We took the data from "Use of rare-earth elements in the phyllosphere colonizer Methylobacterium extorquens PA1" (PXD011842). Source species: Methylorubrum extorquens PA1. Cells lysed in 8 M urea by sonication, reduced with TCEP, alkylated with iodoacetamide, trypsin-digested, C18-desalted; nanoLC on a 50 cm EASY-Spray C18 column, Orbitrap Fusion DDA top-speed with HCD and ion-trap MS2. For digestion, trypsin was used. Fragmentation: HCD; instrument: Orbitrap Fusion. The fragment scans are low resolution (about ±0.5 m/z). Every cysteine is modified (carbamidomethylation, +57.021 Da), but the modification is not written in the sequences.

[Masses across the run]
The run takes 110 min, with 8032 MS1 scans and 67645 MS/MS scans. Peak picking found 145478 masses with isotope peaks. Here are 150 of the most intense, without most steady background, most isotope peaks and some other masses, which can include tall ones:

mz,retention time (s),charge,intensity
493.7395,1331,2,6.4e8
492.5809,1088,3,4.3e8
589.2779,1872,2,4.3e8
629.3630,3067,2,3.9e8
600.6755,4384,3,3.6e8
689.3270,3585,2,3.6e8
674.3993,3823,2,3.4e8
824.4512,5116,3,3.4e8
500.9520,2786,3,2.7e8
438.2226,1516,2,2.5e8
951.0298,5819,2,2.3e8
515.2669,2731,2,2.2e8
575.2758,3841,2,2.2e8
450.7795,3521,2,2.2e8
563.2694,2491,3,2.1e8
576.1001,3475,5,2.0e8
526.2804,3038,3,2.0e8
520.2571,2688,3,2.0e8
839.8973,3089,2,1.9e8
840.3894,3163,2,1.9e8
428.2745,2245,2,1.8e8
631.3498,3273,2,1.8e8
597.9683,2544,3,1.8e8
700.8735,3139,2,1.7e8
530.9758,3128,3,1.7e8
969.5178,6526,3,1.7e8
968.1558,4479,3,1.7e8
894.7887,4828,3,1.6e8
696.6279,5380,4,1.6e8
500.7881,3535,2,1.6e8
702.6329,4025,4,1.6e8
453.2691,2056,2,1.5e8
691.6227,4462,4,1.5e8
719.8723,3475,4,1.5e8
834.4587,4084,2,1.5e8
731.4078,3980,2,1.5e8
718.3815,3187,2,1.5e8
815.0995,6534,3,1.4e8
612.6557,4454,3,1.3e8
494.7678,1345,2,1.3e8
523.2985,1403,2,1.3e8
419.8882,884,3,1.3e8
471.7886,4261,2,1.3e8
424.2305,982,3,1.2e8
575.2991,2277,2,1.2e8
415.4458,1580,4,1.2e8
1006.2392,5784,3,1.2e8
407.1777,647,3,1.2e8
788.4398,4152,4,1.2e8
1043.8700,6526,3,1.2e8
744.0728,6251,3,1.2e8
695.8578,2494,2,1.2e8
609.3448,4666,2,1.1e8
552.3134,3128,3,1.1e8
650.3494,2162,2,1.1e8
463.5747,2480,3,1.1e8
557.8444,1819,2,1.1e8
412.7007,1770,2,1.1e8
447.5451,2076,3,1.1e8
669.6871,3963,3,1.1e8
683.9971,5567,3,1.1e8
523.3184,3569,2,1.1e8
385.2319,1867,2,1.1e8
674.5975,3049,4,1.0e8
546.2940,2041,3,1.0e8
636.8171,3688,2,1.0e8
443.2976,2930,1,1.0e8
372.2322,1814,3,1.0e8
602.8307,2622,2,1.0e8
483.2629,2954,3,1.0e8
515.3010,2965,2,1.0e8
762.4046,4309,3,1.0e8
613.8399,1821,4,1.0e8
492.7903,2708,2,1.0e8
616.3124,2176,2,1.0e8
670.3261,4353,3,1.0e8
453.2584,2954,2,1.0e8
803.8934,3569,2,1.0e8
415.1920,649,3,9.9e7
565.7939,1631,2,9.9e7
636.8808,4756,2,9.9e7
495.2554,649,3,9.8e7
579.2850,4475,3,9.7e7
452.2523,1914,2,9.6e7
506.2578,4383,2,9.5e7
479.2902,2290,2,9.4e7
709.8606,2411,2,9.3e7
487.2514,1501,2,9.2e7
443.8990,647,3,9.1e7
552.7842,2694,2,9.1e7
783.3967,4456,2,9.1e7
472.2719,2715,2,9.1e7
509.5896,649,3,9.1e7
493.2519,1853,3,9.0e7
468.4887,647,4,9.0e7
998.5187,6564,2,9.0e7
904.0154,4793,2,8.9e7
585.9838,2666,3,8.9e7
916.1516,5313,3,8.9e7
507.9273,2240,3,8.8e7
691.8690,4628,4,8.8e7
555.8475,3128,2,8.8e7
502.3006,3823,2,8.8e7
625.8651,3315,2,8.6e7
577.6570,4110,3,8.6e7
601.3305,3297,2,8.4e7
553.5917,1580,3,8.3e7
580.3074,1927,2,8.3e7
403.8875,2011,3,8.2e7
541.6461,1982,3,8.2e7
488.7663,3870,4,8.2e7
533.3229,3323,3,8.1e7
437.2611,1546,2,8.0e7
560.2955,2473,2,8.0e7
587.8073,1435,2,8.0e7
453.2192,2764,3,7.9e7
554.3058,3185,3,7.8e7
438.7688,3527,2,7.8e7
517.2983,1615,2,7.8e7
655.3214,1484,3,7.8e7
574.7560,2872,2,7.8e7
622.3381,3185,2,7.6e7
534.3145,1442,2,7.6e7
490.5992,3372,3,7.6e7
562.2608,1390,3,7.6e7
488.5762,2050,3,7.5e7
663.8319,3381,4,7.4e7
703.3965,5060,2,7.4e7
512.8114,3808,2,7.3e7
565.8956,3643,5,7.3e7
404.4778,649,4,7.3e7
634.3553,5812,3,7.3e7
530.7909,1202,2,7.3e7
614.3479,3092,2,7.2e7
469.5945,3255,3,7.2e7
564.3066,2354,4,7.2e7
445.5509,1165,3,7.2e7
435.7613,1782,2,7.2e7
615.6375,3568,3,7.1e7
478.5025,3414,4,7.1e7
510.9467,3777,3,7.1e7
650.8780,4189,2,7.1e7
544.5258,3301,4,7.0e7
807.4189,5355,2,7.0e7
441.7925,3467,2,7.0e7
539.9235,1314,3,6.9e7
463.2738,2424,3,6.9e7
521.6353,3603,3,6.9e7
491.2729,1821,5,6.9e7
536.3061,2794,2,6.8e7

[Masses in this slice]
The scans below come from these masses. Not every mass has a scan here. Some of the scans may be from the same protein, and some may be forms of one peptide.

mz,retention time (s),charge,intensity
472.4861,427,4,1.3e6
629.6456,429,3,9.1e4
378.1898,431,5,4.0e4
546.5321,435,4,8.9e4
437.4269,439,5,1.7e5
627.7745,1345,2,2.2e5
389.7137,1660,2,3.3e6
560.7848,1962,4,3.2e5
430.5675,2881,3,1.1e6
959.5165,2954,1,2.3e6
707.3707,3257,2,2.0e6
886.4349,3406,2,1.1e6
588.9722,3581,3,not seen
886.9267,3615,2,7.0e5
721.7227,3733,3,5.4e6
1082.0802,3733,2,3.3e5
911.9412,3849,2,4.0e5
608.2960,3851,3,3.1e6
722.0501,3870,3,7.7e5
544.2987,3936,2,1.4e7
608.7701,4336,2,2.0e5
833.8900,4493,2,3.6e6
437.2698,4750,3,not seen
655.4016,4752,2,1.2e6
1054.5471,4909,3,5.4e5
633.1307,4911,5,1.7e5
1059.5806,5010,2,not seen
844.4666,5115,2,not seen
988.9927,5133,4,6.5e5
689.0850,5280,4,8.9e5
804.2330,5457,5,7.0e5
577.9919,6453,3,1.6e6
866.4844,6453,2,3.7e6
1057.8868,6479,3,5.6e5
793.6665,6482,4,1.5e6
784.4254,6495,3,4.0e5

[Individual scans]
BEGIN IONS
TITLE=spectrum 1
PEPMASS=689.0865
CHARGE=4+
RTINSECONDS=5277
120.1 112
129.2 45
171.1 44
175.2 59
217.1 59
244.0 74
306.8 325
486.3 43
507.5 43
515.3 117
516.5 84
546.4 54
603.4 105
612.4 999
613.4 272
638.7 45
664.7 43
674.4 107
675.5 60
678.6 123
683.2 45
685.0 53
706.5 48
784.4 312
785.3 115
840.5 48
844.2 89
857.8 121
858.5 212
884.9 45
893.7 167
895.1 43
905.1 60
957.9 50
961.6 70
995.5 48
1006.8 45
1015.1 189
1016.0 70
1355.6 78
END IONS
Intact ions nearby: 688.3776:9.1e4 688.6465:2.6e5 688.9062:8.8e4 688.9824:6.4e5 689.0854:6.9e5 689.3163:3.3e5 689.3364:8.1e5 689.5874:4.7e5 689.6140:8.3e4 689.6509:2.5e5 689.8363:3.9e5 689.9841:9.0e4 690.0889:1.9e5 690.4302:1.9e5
Peaks accounted for: y(1) +R at 175.2, y(5) at 515.3, y(6) +P at 612.4, y(6)^2+ at 306.8, y(8) +DI at 840.5, b(5) at 546.4, b(6) +H at 683.2, b(11) at 1355.6, b(11)^2+ at 678.6, b(13)^2+ +PD at 784.4, b(14)^2+ +F at 857.8, b(15)^2+ +A at 893.7, b(16)^2+ +Q at 957.9, b(17)^2+ +D at 1015.1, a(2) at 217.1, imm(F) at 120.1, y(6) isotope at 613.4
Best candidate: MLVDSHCHLDFPDFAQDIPGVIAR (confidence 90%)

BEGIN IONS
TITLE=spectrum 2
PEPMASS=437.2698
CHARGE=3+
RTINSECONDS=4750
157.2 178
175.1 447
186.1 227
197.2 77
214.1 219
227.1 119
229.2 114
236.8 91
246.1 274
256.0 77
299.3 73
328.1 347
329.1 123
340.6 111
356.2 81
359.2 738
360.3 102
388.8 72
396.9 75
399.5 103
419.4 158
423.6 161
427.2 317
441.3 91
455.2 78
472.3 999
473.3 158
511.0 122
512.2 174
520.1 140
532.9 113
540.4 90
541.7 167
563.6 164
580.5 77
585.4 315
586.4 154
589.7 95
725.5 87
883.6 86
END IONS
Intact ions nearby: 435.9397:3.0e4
Peaks accounted for: y(1) +R at 175.1, y(2) +A at 246.1, y(3) +L at 359.2, y(4) +L at 472.3, y(4)^2+ at 236.8, y(5) +I at 585.4, y(8) +LGQ at 883.6, b(2) +VN at 214.1, b(3) +N at 328.1, b(4) +V at 427.2, b(6)^2+ +LG at 299.3, b(7) +Q at 725.5, b(10)^2+ +ILL at 532.9, y(2)-NH3 at 229.2, y(4)-NH3 at 455.2, b(2)-NH3 at 197.2, a(2) at 186.1, b(5) or y(10)-NH3^2+ at 540.4, y(3) isotope at 360.3, y(4) isotope at 473.3, y(5) isotope at 586.4
Best candidate: VNNVLGQILLAR (confidence 99%)

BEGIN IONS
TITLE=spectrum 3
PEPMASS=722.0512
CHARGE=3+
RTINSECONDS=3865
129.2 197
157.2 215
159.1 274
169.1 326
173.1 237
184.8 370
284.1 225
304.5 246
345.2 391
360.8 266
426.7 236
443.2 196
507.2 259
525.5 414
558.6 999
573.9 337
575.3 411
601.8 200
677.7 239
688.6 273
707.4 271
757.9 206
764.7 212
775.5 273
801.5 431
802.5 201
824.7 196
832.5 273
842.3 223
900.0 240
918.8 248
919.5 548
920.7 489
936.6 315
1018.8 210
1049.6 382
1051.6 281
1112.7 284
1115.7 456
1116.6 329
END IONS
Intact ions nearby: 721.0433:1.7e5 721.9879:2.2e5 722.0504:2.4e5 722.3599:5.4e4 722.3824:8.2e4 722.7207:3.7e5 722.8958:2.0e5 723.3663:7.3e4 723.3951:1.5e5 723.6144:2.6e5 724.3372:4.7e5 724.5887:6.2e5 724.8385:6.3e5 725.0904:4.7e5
Peaks accounted for: y(5) at 575.3, y(6) +I at 688.6, y(7) +S at 775.5, y(8) +G at 832.5, y(9) +S at 919.5, y(11) +PV at 1115.7, y(11)^2+ at 558.6, b(5) at 507.2, b(7) +TV at 707.4, b(10) +N[Deamidated]NL at 1049.6, b(10)^2+ at 525.5, b(11)^2+ +P at 573.9, y(1)-H2O at 157.2, y(11) isotope at 1116.6
Best candidate: HGVNVTVN[Deamidated]NLPVSGSIGETLR (confidence 55%) or HGVNVTVNN[Deamidated]LPVSGSIGETLR (confidence 45%)

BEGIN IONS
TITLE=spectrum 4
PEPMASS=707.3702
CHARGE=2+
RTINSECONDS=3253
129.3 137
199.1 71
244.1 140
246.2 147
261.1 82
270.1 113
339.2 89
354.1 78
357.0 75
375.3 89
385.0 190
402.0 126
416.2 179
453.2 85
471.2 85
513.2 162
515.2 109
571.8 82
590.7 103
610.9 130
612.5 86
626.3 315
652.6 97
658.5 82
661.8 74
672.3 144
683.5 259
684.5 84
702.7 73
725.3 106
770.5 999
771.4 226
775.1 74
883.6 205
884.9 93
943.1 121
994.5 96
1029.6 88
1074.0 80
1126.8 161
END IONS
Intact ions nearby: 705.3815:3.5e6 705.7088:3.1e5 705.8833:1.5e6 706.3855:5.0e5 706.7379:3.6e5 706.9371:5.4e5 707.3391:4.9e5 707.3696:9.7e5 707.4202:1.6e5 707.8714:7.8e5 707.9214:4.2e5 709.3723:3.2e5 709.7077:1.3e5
Peaks accounted for: y(2) +AR at 246.2, y(4) +GI at 416.2, y(6) +PI at 626.3, y(7) +G at 683.5, y(8) +S at 770.5, y(9) +L at 883.6, y(11) +DQ at 1126.8, y(10)-NH3 at 994.5, b(2)-H2O at 199.1, b(3)-H2O at 270.1, b(4)-H2O at 385.0, b(5)-H2O at 513.2, a(4) at 375.3, y(7) isotope at 684.5
Best candidate: ESADQLSGPIGIAR (confidence 99%)

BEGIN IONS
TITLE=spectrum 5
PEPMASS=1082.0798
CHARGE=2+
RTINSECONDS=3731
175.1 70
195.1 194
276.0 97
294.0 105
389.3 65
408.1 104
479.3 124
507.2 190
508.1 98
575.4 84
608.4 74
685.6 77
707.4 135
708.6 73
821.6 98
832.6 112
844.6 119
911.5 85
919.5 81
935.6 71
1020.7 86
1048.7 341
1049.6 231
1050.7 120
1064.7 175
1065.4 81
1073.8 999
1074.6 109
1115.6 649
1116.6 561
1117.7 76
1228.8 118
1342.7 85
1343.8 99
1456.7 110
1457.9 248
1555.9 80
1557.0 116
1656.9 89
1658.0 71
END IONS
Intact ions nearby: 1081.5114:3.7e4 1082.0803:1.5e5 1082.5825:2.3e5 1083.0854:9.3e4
Peaks accounted for: y(1) +R at 175.1, y(3) +TL at 389.3, y(5) +GE at 575.4, y(8) +GSI at 832.6, y(9) +S at 919.5, y(11) +PV at 1115.6, y(12) +L at 1228.8, y(13) +N at 1342.7, y(14) +N at 1456.7, y(15) +V at 1555.9, y(16) +T at 1656.9, b(2) +HG at 195.1, b(3) +V at 294.0, b(4) +N at 408.1, b(5) +V at 507.2, b(6) +T at 608.4, b(7) +V at 707.4, b(8) +N at 821.6, b(10) +NL at 1048.7, b(3)-H2O at 276.0, b(15)-H2O at 1457.9, a(5) at 479.3, b(7) isotope at 708.6, b(10) isotope at 1049.6, y(11) isotope at 1116.6, y(16) isotope at 1658.0
Best candidate: HGVNVTVNNLPVSGSIGETLR (confidence 99%)

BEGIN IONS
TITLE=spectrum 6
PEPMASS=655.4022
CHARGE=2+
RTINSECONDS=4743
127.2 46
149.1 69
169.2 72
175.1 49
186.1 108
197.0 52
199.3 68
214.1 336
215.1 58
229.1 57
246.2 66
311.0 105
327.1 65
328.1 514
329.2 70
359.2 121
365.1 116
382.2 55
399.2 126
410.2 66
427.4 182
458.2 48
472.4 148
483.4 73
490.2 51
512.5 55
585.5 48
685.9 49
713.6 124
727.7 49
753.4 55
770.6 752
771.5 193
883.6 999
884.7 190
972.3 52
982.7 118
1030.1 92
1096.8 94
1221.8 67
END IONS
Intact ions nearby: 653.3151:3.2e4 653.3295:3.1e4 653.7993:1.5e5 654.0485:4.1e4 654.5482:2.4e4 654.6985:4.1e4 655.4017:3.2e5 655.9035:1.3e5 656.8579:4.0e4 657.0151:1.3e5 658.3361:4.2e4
The same neutral mass as scan 2, at another charge and at about the same time. The peaks in common include that scan's b(3), b(4), y(1), y(2), y(3), y(4), y(5) and y(8).
Peaks accounted for: y(1) +R at 175.1, y(2) +A at 246.2, y(3) +L at 359.2, y(4) +L at 472.4, y(5) +I at 585.5, y(6) +Q at 713.6, y(7) +G at 770.6, y(8) +L at 883.6, y(9) +V at 982.7, y(10) +N at 1096.8, b(2) +VN at 214.1, b(3) +N at 328.1, b(4) +V at 427.4, y(2)-NH3 at 229.1, b(2)-NH3 at 197.0, b(3)-NH3 at 311.0, b(4)-NH3 at 410.2, a(2) at 186.1, a(4) at 399.2, y(7) isotope at 771.5, y(8) isotope at 884.7
Best candidate: VNNVLGQILLAR (confidence 99%)

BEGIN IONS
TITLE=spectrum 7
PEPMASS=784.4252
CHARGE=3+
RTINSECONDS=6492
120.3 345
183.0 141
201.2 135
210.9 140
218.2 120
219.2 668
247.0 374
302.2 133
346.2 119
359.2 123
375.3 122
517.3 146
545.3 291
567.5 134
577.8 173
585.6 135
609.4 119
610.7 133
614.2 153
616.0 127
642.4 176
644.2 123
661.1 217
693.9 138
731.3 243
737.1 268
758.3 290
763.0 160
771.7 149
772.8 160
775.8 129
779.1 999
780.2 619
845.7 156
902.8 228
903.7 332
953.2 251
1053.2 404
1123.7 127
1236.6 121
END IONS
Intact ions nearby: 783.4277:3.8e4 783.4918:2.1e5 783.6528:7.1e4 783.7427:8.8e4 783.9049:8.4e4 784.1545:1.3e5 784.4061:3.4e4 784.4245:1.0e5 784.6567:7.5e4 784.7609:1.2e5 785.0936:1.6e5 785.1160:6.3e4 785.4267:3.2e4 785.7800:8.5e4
Peaks accounted for: y(2) +AK at 218.2, y(5) +YAD at 567.5, y(10) at 1123.7, y(11) +L at 1236.6, y(16)^2+ at 902.8, y(17)^2+ +T at 953.2, y(19)^2+ +AE at 1053.2, b(2) +FV at 247.0, b(6) at 661.1, y(2)-NH3 at 201.2, y(14)-H2O^2+ at 771.7, a(2) at 219.2, imm(F) at 120.3
Best candidate: FVAETLMPLILDLEKAYADAK (confidence 90%)

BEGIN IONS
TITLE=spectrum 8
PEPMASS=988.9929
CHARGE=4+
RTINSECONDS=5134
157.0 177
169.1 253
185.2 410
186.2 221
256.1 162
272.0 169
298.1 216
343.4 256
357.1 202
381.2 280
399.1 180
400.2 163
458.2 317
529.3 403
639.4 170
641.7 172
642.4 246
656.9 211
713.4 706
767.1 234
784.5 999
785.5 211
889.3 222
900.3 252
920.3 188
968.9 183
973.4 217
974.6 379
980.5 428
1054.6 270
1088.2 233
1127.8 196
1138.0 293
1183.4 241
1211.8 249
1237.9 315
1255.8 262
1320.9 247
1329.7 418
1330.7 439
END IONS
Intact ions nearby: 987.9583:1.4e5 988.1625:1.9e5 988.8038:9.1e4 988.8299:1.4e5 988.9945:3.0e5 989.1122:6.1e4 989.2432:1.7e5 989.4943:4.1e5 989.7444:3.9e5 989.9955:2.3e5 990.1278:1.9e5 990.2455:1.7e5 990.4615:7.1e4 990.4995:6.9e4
Peaks accounted for: y(3) +APR at 343.4, y(4) +D at 458.2, y(5) +A at 529.3, y(6) +L at 642.4, y(7) +A at 713.4, y(8) +A at 784.5, y(11) +ETI at 1127.8, y(19)^2+ at 968.9, y(23)^3+ at 767.1, b(2) +AL at 185.2, b(3) +A at 256.1, b(26)^2+ at 1329.7, b(26)-H2O^2+ at 1320.9, y(8) isotope at 785.5
Best candidate: ALAEANAAVWYTVGTHPHGAAEEPDVPAETIAALADAPR (confidence 90%)

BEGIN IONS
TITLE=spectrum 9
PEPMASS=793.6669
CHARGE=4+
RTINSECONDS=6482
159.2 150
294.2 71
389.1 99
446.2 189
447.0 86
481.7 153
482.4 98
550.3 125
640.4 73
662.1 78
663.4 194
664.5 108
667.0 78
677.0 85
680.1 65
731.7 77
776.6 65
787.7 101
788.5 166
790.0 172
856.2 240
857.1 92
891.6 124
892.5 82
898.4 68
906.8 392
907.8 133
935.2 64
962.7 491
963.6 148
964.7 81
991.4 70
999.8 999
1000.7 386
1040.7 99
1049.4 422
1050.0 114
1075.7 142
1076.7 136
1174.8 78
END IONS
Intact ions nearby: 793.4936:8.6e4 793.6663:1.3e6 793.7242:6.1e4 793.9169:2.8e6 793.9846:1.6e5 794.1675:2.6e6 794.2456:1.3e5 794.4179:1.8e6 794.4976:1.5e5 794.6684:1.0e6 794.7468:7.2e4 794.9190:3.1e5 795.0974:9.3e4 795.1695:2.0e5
Peaks accounted for: y(2) +FK at 294.2, y(11)^2+ at 662.1, y(14)^2+ +CDL at 856.2, y(15)^2+ +T at 906.8, y(16)^2+ +W at 999.8, y(16)^3+ at 667.0, y(17)^2+ +V at 1049.4, b(5) at 550.3, b(6) +I at 663.4, b(7) +L at 776.6, b(7)^2+ at 389.1, b(8) +D at 891.6, b(8)^2+ at 446.2, b(9) +A at 962.7, b(9)^2+ at 481.7, b(10) +L at 1075.7, b(11) +V at 1174.8, imm(W) at 159.2, b(6) isotope at 664.5, b(8) isotope at 892.5, b(9) isotope at 963.6
Best candidate: LHDLAILDALVWTCDLDREAIETTLFK (confidence 90%)

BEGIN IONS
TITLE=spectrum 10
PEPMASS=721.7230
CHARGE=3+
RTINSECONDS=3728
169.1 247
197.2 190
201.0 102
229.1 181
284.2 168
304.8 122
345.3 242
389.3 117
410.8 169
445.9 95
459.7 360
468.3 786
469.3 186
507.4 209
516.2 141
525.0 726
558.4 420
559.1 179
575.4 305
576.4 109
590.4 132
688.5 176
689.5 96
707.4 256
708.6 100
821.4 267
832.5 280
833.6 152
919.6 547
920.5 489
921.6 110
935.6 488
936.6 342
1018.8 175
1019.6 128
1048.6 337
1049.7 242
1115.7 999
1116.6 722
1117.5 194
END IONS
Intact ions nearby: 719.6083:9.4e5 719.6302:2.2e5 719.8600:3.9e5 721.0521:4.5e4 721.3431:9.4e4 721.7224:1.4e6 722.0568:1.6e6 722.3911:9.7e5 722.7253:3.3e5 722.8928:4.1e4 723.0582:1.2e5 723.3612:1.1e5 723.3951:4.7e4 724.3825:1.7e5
The same neutral mass as scan 5, at another charge and at about the same time. Recurring here: scan 5's b(7), b(8), b(10), y(3), y(5), y(8), y(9) and y(11).
Peaks accounted for: y(3) +TLR at 389.3, y(5) +GE at 575.4, y(6) +I at 688.5, y(8) +GS at 832.5, y(9) +S at 919.6, y(10) +V at 1018.8, y(11) +P at 1115.7, y(11)^2+ at 558.4, b(5) at 507.4, b(6)^2+ +T at 304.8, b(7) +V at 707.4, b(8) +N at 821.4, b(9)^2+ +N at 468.3, b(10) +L at 1048.6, b(10)^2+ at 525.0, b(6)-H2O at 590.4, y(18)^2+ or b(9) at 935.6, y(5) isotope at 576.4, y(8) isotope at 833.6, y(10) isotope at 1019.6, b(10) isotope at 1049.7, y(11) isotope at 1116.6
Best candidate: HGVNVTVNNLPVSGSIGETLR (confidence 99%)

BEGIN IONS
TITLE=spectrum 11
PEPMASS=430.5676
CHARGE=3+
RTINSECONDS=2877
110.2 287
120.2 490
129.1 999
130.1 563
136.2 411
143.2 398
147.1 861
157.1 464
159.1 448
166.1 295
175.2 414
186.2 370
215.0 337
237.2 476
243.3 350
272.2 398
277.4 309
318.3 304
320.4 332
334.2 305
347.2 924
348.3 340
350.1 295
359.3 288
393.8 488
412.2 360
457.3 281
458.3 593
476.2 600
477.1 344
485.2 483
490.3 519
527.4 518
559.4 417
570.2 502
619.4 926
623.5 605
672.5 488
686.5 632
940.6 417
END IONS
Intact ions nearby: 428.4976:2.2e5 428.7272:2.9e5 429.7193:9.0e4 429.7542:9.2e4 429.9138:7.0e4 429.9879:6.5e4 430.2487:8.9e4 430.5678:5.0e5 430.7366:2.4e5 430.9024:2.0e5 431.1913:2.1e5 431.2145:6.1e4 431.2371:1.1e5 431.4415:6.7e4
Peaks accounted for: y(1) +K at 147.1, y(3) +SL at 347.2, y(4) +E at 476.2, b(3) +LVH at 350.1, b(5) +YG at 570.2, b(6)^2+ +P at 334.2, imm(H) at 110.2, imm(F) at 120.2, imm(Y) at 136.2
Best candidate: LVHYGPFESLK (confidence 99%)

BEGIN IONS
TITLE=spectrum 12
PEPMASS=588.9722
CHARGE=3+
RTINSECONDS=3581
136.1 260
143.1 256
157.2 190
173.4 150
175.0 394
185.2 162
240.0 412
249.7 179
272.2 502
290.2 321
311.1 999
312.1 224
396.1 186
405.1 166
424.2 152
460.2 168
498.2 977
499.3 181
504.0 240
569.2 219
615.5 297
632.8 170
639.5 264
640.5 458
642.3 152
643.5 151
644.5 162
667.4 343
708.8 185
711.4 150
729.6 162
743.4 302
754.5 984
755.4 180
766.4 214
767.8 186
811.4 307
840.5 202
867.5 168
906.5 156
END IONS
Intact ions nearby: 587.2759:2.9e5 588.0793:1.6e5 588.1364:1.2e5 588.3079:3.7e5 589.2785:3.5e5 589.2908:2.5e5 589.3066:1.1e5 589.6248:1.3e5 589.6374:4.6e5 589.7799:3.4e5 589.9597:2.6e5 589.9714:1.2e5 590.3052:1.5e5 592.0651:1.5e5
Peaks accounted for: nothing assigned
Best candidate: unidentified

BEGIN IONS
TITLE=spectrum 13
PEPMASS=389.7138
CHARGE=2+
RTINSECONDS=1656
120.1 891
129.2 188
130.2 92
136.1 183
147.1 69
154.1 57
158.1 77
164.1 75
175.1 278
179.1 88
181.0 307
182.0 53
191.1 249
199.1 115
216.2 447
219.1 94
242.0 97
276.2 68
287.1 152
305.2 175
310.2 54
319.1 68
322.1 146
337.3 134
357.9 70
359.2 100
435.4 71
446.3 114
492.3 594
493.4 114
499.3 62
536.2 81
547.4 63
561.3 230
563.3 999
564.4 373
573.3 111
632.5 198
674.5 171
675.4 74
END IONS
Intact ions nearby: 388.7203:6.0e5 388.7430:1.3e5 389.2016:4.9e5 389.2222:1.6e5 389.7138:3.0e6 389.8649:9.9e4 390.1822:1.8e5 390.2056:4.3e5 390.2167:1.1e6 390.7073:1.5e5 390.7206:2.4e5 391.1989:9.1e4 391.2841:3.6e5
Peaks accounted for: y(1) +R at 175.1, y(2) +F at 322.1, y(3) +L at 435.4, y(4) +G at 492.3, y(5) +A at 563.3, b(2) +SQ at 216.2, b(3) +A at 287.1, y(1)-NH3 at 158.1, y(2)-NH3 at 305.2, b(2)-NH3 at 199.1, imm(F) at 120.1, y(4) isotope at 493.4, y(5) isotope at 564.4
Best candidate: SQAGLFR (confidence 99%)

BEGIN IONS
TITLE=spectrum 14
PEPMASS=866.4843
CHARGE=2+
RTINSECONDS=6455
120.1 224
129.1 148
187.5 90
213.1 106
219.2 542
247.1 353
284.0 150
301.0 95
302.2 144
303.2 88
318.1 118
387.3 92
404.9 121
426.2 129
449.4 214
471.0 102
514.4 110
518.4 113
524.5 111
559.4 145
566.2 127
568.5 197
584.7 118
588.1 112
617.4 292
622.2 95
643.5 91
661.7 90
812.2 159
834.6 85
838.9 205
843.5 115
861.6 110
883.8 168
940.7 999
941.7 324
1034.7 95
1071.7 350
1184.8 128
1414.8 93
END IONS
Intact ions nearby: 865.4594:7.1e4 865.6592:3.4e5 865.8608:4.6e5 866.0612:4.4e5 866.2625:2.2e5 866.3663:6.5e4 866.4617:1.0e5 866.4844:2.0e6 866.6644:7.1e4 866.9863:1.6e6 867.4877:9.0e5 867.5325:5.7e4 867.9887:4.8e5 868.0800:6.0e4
Peaks accounted for: y(5) at 617.4, y(7) +LI at 843.5, y(8) +P at 940.7, y(8)^2+ at 471.0, y(9) +M at 1071.7, y(10) +L at 1184.8, y(12) +ET at 1414.8, b(2) +FV at 247.1, b(3) +A at 318.1, y(1)-H2O at 129.1, a(2) at 219.2, b(6)-H2O or y(11)^2+ at 643.5, y(8) isotope at 941.7
Best candidate: FVAETLMPLILDLEK (confidence 99%)

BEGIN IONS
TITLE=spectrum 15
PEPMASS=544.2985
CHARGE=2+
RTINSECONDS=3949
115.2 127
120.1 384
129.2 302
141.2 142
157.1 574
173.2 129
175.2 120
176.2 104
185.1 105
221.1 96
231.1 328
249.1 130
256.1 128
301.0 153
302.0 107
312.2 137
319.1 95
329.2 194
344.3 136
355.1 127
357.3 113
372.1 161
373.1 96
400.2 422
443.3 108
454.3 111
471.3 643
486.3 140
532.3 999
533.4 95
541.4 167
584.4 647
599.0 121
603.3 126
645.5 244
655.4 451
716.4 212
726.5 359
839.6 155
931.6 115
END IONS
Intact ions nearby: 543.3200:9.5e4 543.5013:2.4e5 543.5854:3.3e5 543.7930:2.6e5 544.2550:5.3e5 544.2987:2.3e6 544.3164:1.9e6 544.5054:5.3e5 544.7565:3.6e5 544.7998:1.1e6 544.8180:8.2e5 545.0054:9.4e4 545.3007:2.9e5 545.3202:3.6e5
Peaks accounted for: y(1) +R at 175.2, y(4) +PFL at 532.3, y(5) +L at 645.5, y(6) +A at 716.4, b(4) at 372.1, b(5) +A at 443.3, y(1)-H2O at 157.1, b(4)-NH3 at 355.1, a(2) at 115.2, a(4) at 344.3, imm(F) at 120.1, y(4) isotope at 533.4
Best candidate: AANDALPFLR (confidence 90%)

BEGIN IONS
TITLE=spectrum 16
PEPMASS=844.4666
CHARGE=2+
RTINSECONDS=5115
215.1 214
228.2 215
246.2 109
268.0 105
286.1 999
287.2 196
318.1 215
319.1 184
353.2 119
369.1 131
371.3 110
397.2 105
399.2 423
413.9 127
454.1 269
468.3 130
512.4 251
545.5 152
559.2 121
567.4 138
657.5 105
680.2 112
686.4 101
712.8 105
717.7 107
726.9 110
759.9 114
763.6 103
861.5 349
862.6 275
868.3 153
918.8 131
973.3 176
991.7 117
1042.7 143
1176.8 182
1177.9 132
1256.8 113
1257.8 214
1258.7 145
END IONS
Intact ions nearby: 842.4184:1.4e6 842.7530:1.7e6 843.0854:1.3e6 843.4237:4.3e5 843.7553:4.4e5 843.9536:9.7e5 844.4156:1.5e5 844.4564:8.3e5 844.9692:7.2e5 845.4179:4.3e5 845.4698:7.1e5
Peaks accounted for: y(2) +VK at 246.2, y(8) at 861.5, y(10)^2+ +VE at 545.5, y(11) +S at 1176.8, b(2) +DV at 215.1, b(3) +A at 286.1, b(4) +I at 399.2, b(5) +L at 512.4, y(2)-H2O at 228.2, b(3)-H2O at 268.0, a(4) at 371.3, y(11) isotope at 1177.9
Best candidate: DVAILSVEPIGNYAVK (confidence 90%)

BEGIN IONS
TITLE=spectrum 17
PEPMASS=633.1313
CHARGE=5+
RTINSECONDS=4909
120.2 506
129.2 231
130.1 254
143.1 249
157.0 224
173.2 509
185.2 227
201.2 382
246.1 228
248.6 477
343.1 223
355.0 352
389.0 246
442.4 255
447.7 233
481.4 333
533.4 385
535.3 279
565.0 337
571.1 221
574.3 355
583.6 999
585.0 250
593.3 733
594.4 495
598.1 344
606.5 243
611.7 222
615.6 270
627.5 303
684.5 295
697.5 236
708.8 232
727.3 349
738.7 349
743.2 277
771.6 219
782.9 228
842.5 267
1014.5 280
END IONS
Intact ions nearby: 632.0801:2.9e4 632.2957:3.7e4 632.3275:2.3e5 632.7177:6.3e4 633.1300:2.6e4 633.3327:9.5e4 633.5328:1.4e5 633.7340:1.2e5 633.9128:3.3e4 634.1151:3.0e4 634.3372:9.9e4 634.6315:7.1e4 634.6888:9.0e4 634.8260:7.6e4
Peaks accounted for: y(2) +AR at 246.1, y(5) +PHL at 593.3, y(11)^2+ at 583.6, y(21)^3+ at 727.3, b(2) +AA at 143.1, b(4) +EA at 343.1, b(5) +V at 442.4, b(6) +E at 571.1, b(7) +I at 684.5, y(1)-H2O at 157.0, a(9) at 842.5, imm(F) at 120.2
Best candidate: AAEAVEIVSIGDAAEIRDSVPGAEFAPHLAR (confidence 90%)

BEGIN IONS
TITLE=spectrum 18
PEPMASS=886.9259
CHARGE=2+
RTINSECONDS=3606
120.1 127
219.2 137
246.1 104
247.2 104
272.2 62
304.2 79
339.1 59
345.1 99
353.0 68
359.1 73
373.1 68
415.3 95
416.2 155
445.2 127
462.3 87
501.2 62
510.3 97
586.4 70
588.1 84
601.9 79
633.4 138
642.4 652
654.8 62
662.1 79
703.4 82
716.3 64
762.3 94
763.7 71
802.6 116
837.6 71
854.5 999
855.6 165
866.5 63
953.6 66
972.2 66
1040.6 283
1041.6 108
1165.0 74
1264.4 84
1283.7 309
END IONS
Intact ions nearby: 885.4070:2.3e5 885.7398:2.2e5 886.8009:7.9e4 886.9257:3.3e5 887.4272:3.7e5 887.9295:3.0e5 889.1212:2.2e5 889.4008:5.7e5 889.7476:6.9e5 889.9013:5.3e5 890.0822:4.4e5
Peaks accounted for: y(2) +AR at 246.1, y(3) +V at 345.1, y(4) +A at 416.2, y(6) +PE at 642.4, y(8) +PD at 854.5, y(9) +V at 953.6, y(10) +S at 1040.6, y(13) +N[Deamidated]GA at 1283.7, b(3) +FVG at 304.2, b(7) at 662.1, y(8)-NH3 at 837.6, y(13)-H2O^2+ at 633.4, b(6)-NH3 at 588.1, b(8)-NH3 at 716.3, a(2) at 219.2, a(5) at 462.3, y(8) isotope at 855.6, y(10) isotope at 1041.6
Best candidate: FVGDAN[Deamidated]GASVPDPEAVAR (confidence 95%)

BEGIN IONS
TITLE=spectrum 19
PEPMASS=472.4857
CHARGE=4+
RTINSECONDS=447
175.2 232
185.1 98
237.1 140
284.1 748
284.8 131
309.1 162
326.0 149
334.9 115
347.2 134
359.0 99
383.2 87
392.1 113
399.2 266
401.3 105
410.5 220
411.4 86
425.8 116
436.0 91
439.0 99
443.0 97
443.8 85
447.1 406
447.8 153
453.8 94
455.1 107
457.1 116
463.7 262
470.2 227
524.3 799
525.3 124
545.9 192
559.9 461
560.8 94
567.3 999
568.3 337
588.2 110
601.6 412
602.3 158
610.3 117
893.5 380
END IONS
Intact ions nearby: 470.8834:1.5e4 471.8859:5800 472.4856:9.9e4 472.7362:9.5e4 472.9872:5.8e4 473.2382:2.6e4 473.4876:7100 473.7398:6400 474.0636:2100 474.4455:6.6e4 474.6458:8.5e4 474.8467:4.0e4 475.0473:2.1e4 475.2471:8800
Peaks accounted for: y(1) +R at 175.2, y(3) +SH at 399.2, y(4) +A at 470.2, y(5) +P at 567.3, y(5)^2+ at 284.1, b(2) +HV at 237.1, b(8) at 893.5, b(8)^2+ at 447.1, b(10)^2+ +PG at 524.3, b(11)^2+ +A at 559.9, b(12)^2+ +T at 610.3, b(12)-H2O^2+ at 601.6, b(3)-H2O or b(6)^2+ at 347.2, y(5) isotope at 568.3
Best candidate: HVQRGDEAPGATTPASHR (confidence 99%)

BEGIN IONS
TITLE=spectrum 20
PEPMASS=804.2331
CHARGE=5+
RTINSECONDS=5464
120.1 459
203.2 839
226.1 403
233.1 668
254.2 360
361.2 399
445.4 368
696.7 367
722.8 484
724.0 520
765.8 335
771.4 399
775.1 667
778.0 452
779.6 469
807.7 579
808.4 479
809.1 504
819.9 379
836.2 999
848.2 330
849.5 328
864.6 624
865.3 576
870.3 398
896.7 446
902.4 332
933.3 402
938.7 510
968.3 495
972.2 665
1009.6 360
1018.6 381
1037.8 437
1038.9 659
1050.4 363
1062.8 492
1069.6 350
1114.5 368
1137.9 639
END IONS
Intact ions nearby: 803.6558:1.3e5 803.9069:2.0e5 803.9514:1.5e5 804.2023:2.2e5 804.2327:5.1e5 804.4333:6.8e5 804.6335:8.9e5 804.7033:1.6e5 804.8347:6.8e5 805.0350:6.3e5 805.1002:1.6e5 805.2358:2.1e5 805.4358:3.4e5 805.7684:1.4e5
Peaks accounted for: y(2) +TL at 233.1, y(3) +Q at 361.2, y(14)^2+ at 779.6, y(18)^2+ at 972.2, b(8) at 870.3, b(14)^2+ at 775.1, a(2) at 203.2, imm(F) at 120.1
Best candidate: VMELAPTKPAEHLMVLNLSGRGDKDIPQVAQIFGQTL (confidence 60%)

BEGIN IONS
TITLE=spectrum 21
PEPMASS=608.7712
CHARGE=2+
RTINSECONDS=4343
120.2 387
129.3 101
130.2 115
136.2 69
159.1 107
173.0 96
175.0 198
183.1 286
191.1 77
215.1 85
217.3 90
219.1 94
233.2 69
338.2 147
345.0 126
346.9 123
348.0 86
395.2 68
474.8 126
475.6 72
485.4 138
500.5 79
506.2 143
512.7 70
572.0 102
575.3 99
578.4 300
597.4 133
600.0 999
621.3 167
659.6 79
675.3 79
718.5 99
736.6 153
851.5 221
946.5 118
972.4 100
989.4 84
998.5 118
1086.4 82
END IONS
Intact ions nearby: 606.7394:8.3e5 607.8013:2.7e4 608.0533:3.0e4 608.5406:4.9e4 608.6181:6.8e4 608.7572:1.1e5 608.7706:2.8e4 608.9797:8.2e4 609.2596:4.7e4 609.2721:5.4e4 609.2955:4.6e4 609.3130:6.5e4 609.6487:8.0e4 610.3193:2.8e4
Peaks accounted for: nothing assigned
Best candidate: unidentified

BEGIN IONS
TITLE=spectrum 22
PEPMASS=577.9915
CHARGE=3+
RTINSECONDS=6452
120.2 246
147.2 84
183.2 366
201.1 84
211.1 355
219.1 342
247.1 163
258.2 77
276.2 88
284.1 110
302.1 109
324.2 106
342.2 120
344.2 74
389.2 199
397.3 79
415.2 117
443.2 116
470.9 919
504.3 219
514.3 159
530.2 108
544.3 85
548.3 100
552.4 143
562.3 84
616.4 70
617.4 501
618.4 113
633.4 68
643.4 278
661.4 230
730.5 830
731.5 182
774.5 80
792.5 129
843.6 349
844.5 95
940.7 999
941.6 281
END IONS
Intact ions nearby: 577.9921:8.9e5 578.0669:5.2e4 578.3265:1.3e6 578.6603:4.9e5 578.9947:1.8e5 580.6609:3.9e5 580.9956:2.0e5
Same neutral mass as scan 14, in a different charge state and at about the same time. The peaks in common include scan 14's b(2), y(5), y(7), y(8) and y(8)^2+.
Peaks accounted for: y(1) +K at 147.2, y(2) +E at 276.2, y(3) +L at 389.2, y(4) +D at 504.3, y(5) +L at 617.4, y(6) +I at 730.5, y(7) +L at 843.6, y(8) +P at 940.7, y(8)^2+ at 470.9, b(2) +FV at 247.1, b(5) +AET at 548.3, b(6) +L at 661.4, b(7) +M at 792.5, y(2)-H2O at 258.2, b(5)-H2O at 530.2, b(7)-H2O at 774.5, a(2) at 219.1, a(6) at 633.4, y(11)^2+ or b(6)-H2O at 643.4, y(5) isotope at 618.4, y(6) isotope at 731.5, y(7) isotope at 844.5, y(8) isotope at 941.6
Best candidate: FVAETLMPLILDLEK (confidence 99%)

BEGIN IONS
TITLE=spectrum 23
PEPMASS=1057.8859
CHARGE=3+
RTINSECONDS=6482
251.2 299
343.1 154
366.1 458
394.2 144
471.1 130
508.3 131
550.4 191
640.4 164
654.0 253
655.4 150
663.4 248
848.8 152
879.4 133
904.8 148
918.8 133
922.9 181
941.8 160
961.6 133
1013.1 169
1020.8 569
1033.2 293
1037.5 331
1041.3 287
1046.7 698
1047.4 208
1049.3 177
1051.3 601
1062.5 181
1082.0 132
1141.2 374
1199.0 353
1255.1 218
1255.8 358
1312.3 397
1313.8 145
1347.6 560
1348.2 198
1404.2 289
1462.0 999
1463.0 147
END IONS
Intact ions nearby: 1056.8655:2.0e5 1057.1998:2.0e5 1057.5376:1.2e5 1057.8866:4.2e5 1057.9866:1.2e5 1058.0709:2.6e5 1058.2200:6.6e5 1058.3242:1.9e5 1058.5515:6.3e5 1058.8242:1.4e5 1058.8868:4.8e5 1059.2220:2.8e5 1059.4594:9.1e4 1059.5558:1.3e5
The same neutral mass as scan 9, in a different charge state and at about the same time. Shared peaks include scan 9's b(5), b(6) and y(17)^2+.
Peaks accounted for: y(4) at 508.3, y(17)^2+ at 1049.3, y(19)^2+ +AL at 1141.2, y(20)^2+ +D at 1199.0, y(21)^2+ +L at 1255.1, y(23)^2+ +AI at 1347.6, y(24)^2+ +L at 1404.2, b(2) +LH at 251.2, b(3) +D at 366.1, b(5) +LA at 550.4, b(6) +I at 663.4, b(24)^3+ or y(8) at 922.9
Best candidate: LHDLAILDALVWTCDLDREAIETTLFK (confidence 90%)

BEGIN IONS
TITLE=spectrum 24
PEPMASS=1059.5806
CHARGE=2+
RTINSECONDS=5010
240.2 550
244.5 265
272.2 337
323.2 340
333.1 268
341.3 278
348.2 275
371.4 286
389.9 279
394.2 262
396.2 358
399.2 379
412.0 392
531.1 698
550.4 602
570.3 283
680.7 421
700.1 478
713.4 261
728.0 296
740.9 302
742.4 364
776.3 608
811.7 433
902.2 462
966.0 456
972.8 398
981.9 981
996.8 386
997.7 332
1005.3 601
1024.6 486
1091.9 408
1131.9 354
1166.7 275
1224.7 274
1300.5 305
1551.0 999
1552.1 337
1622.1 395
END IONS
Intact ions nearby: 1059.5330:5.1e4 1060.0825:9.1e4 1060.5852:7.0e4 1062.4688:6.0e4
Peaks accounted for: y(10) at 996.8, y(12) +EV at 1224.7, y(16) at 1551.0, y(16)^2+ at 776.3, y(17) +A at 1622.1, y(17)^2+ at 811.7, y(21)^2+ at 981.9, b(5) at 396.2, b(7)-H2O at 550.4, y(16) isotope at 1552.1
Best candidate: GVPAATAPTGAEVPIGLEALAGR (confidence 90%)

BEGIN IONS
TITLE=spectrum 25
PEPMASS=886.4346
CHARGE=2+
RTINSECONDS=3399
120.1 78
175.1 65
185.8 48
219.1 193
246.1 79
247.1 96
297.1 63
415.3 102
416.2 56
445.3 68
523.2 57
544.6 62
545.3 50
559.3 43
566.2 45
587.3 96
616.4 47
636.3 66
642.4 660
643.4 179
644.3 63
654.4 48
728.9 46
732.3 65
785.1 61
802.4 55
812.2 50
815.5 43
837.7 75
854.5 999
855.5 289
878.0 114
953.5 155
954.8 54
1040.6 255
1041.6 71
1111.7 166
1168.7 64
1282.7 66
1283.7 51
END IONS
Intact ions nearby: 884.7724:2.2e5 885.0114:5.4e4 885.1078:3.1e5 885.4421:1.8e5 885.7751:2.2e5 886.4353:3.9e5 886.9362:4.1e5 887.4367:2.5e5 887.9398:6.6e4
Compared with scan 18, this peptide measures about 0.98 Da lighter. Recurring here: that scan's y(2), y(6), y(8), y(9) and y(10).
Peaks accounted for: y(1) +R at 175.1, y(2) +A at 246.1, y(5) +EAV at 545.3, y(6) +P at 642.4, y(8) +PD at 854.5, y(9) +V at 953.5, y(10) +S at 1040.6, y(11) +A at 1111.7, y(12) +G at 1168.7, y(13) +N at 1282.7, b(2) +FV at 247.1, b(8) at 732.3, b(6)-NH3 at 587.3, b(9)-NH3 at 802.4, a(2) at 219.1, y(6) isotope at 643.4, y(8) isotope at 855.5, y(10) isotope at 1041.6, y(13) isotope at 1283.7
Best candidate: FVGDANGASVPDPEAVAR (confidence 99%)

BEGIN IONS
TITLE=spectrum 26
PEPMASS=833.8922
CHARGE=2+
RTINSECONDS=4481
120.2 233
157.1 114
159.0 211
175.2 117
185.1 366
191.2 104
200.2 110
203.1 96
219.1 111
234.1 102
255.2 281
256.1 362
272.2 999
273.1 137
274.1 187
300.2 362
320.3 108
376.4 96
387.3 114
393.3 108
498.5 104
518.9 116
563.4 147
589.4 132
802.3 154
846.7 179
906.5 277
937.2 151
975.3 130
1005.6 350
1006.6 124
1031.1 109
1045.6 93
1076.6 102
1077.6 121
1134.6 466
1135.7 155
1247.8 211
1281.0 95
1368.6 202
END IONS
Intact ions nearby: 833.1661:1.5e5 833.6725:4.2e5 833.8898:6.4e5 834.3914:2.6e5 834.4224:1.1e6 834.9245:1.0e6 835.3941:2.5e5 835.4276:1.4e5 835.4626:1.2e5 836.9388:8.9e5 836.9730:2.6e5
Peaks accounted for: y(1) +R at 175.2, y(5) at 589.4, y(8) +GTV at 846.7, y(10) +DD at 1076.6, b(2) +WI at 300.2, b(3) +S at 387.3, y(1)-H2O at 157.1, a(2) at 272.2, a(5) at 563.4, imm(F) at 120.2
Best candidate: WISGFDDGTVADIDR (confidence 90%)

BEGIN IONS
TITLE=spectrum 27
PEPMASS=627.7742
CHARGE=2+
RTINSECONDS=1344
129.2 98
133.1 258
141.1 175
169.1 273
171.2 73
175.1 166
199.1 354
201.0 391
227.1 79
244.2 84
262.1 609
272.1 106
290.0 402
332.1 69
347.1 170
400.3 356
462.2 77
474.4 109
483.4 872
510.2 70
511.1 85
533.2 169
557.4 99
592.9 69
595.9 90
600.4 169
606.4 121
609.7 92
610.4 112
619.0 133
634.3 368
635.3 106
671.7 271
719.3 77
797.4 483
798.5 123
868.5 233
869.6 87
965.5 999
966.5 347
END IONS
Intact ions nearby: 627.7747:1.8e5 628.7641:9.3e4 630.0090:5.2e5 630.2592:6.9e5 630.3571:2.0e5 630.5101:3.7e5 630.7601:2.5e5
Peaks accounted for: y(1) +R at 175.1, y(3) +TA at 347.1, y(4) +D at 462.2, y(5) +A at 533.2, y(6) +T at 634.3, y(7) +Y at 797.4, y(8) +A at 868.5, y(9) +P at 965.5, y(9)^2+ at 483.4, b(2) +CE at 290.0, y(9)-H2O^2+ at 474.4, b(2)-H2O at 272.1, a(1) at 133.1, a(2) at 262.1, prec-H2O^2+ at 619.0, y(6) isotope at 635.3, y(7) isotope at 798.5, y(8) isotope at 869.6, y(9) isotope at 966.5
Best candidate: CEPAYTADTAR (confidence 99%)

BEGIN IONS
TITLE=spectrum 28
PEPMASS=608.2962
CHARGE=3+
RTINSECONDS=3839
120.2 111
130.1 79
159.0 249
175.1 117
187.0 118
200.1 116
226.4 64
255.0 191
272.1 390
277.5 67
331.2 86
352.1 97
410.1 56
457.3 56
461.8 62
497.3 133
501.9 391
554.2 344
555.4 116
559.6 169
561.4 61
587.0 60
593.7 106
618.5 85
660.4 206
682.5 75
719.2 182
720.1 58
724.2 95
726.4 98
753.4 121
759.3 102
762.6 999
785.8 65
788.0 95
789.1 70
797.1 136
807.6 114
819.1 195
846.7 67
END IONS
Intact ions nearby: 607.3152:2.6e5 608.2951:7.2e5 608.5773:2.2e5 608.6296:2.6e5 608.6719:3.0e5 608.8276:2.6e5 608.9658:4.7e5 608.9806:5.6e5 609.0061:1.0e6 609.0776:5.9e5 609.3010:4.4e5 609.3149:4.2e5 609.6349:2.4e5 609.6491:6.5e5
Peaks accounted for: y(1) +R at 175.1, y(2) +R at 331.2, y(9)^2+ at 501.9, y(13)^2+ at 719.2, y(14)^2+ +S at 762.6, y(15)^2+ +I at 819.1, y(14)-H2O^2+ at 753.4, a(2) at 272.1, y(10)^2+ or y(4) at 559.6, imm(F) at 120.2, imm(W) at 159.0
Best candidate: WISGFDDGTVADIDRR (confidence 90%)

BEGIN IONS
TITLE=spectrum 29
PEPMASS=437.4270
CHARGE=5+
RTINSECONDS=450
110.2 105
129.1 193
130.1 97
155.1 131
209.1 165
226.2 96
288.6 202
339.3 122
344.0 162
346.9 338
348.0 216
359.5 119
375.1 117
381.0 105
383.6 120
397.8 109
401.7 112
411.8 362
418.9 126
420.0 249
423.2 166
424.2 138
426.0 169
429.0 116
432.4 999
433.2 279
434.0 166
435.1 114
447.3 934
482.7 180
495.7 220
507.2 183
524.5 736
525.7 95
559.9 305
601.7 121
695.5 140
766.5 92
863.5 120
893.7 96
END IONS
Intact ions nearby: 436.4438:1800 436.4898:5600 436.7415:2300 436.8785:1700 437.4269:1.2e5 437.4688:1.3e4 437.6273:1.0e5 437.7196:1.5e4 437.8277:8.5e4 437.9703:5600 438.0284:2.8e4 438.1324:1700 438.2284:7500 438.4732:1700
Against scan 19, this peptide measures about 296.18 Da heavier. Recurring here: scan 19's b(8)^2+, b(10)^2+ and b(11)^2+. Moved by the same mass, divided by the ion's charge: that scan's y(3) to 695.5 (y(6) here), y(4) to 766.5 (y(7) here), y(5) to 863.5 (y(8) here), y(5)^2+ to 432.4 (y(8)^2+ here).
Peaks accounted for: y(6) at 695.5, y(7) +A at 766.5, y(8) +P at 863.5, y(8)^2+ at 432.4, b(7)^2+ at 411.8, b(8)^2+ +A at 447.3, b(9)^2+ +P at 495.7, b(10)^2+ +G at 524.5, b(11)^2+ +A at 559.9, y(1)-H2O at 129.1, y(2)-H2O at 226.2, a(2) at 209.1
Best candidate: HVQRGDEAPGATTPASHRAPK (confidence 99%)

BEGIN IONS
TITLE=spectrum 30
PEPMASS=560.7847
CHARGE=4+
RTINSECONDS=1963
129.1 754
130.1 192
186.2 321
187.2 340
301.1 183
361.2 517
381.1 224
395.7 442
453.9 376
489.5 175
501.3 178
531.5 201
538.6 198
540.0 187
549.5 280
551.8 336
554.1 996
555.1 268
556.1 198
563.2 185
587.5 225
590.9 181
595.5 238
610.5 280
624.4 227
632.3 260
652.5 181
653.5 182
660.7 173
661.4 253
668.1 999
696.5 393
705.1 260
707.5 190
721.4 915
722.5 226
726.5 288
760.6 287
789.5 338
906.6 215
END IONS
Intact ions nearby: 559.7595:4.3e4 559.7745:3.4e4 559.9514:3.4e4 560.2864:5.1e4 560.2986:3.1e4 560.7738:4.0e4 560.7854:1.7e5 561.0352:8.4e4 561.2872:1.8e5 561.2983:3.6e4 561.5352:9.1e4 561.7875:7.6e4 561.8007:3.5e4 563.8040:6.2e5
Peaks accounted for: y(6) at 624.4, y(7) +P at 721.4, y(7)^2+ at 361.2, y(9) +GK at 906.6, y(9)^2+ at 453.9, y(13)^2+ at 660.7, b(5) at 595.5, b(6) +G at 652.5, b(7) +H at 789.5, b(7)^2+ at 395.7, b(9)^2+ +MG at 489.5, b(10)^2+ +E at 554.1, b(11)^2+ +L at 610.5, y(2)-H2O at 186.2, a(1) or y(1)-H2O at 129.1, y(7) isotope at 722.5
Best candidate: RPVIEGHMGELNGKPSTMTGK isolated at M+1 (confidence 90%)

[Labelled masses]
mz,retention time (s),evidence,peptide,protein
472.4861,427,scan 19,HVQRGDEAPGATTPASHR,cyoA
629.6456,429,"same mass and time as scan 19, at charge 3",HVQRGDEAPGATTPASHR,cyoA
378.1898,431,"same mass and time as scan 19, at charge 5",HVQRGDEAPGATTPASHR,cyoA
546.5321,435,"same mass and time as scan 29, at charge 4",HVQRGDEAPGATTPASHRAPK,cyoA
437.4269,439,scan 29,HVQRGDEAPGATTPASHRAPK,cyoA
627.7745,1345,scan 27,CEPAYTADTAR,TatD family hydrolase (A0AAX3WCN9)
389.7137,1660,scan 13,SQAGLFR,Universal stress protein (A0AAX3WAQ6)
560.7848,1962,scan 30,RPVIEGHMGELNGKPSTMTGK isolated at M+1,Dehydrogenase (A0A1S1P2Q2)
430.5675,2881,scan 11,LVHYGPFESLK,rseP
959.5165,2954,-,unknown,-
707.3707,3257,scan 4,ESADQLSGPIGIAR,rseP
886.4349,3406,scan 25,FVGDANGASVPDPEAVAR,rseP
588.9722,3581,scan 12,unknown,-
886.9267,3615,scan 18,FVGDAN[Deamidated]GASVPDPEAVAR,rseP
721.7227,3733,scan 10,HGVNVTVNNLPVSGSIGETLR,Universal stress protein (A0AAX3WAQ6)
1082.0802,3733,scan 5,HGVNVTVNNLPVSGSIGETLR,Universal stress protein (A0AAX3WAQ6)
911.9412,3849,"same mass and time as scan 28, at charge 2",WISGFDDGTVADIDRR,Universal stress protein (A0AAX3WAQ6)
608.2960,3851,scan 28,WISGFDDGTVADIDRR,Universal stress protein (A0AAX3WAQ6)
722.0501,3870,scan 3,HGVNVTVN[Deamidated]NLPVSGSIGETLR (site uncertain),Universal stress protein (A0AAX3WAQ6)
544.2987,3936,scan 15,AANDALPFLR,Universal stress protein (A0AAX3WAQ6)
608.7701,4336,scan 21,unknown,-
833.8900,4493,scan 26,WISGFDDGTVADIDR,Universal stress protein (A0AAX3WAQ6)
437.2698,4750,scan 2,VNNVLGQILLAR,trpB
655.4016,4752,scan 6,VNNVLGQILLAR,trpB
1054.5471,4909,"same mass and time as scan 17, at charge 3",AAEAVEIVSIGDAAEIRDSVPGAEFAPHLAR,Universal stress protein (A0AAX3WAQ6)
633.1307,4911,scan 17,AAEAVEIVSIGDAAEIRDSVPGAEFAPHLAR,Universal stress protein (A0AAX3WAQ6)
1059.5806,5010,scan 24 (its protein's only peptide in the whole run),GVPAATAPTGAEVPIGLEALAGR,ctaA (rests on one peptide)
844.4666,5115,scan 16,DVAILSVEPIGNYAVK,DUF971 domain-containing protein (A0AAX3WR47)
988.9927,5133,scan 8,ALAEANAAVWYTVGTHPHGAAEEPDVPAETIAALADAPR,TatD family hydrolase (A0AAX3WCN9)
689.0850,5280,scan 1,MLVDSHCHLDFPDFAQDIPGVIAR,TatD family hydrolase (A0AAX3WCN9)
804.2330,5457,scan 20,VMELAPTKPAEHLMVLNLSGRGDKDIPQVAQIFGQTL (uncertain),"trpB, if the peptide is right"
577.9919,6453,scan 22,FVAETLMPLILDLEK,trpB
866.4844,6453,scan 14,FVAETLMPLILDLEK,trpB
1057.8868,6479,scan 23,LHDLAILDALVWTCDLDREAIETTLFK,Universal stress protein (A0AAX3WAQ6)
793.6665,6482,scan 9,LHDLAILDALVWTCDLDREAIETTLFK,Universal stress protein (A0AAX3WAQ6)
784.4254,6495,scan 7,FVAETLMPLILDLEKAYADAK,trpB

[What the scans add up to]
- Scans 1, 8 and 27: 3 peptides of TatD family hydrolase (KEC54_23475, A0AAX3WCN9, Methylorubrum extorquens). These scans cover residues 1-24, 48-86 and 219-229 of its 265 residues.
- Scans 2, 6, 7, 14 and 22: 3 peptides of Tryptophan synthase beta chain (trpB, B7L1H4, Methylorubrum extorquens). These scans cover residues 27-47 and 107-118 of its 413 residues. Scan 20 may belong here too.
- Scans 3, 5, 9, 10, 13, 15, 17, 23, 26 and 28: 7 peptides of Universal stress protein (KEC54_19280, A0AAX3WAQ6, Methylorubrum extorquens). These scans cover residues 61-76, 121-147 and 180-248 of its 286 residues.
- Scans 4, 11, 18 and 25: 3 peptides of Zinc metalloprotease (rseP, A0A1P8QV53, Methylorubrum extorquens). These scans cover residues 82-99, 244-254 and 279-292 of its 386 residues.
- Scans 19 and 29: 2 peptides of Ubiquinol oxidase polypeptide II (cyoA, A0A2N9AK02, Methylorubrum extorquens). These scans cover residues 342-362 of its 387 residues.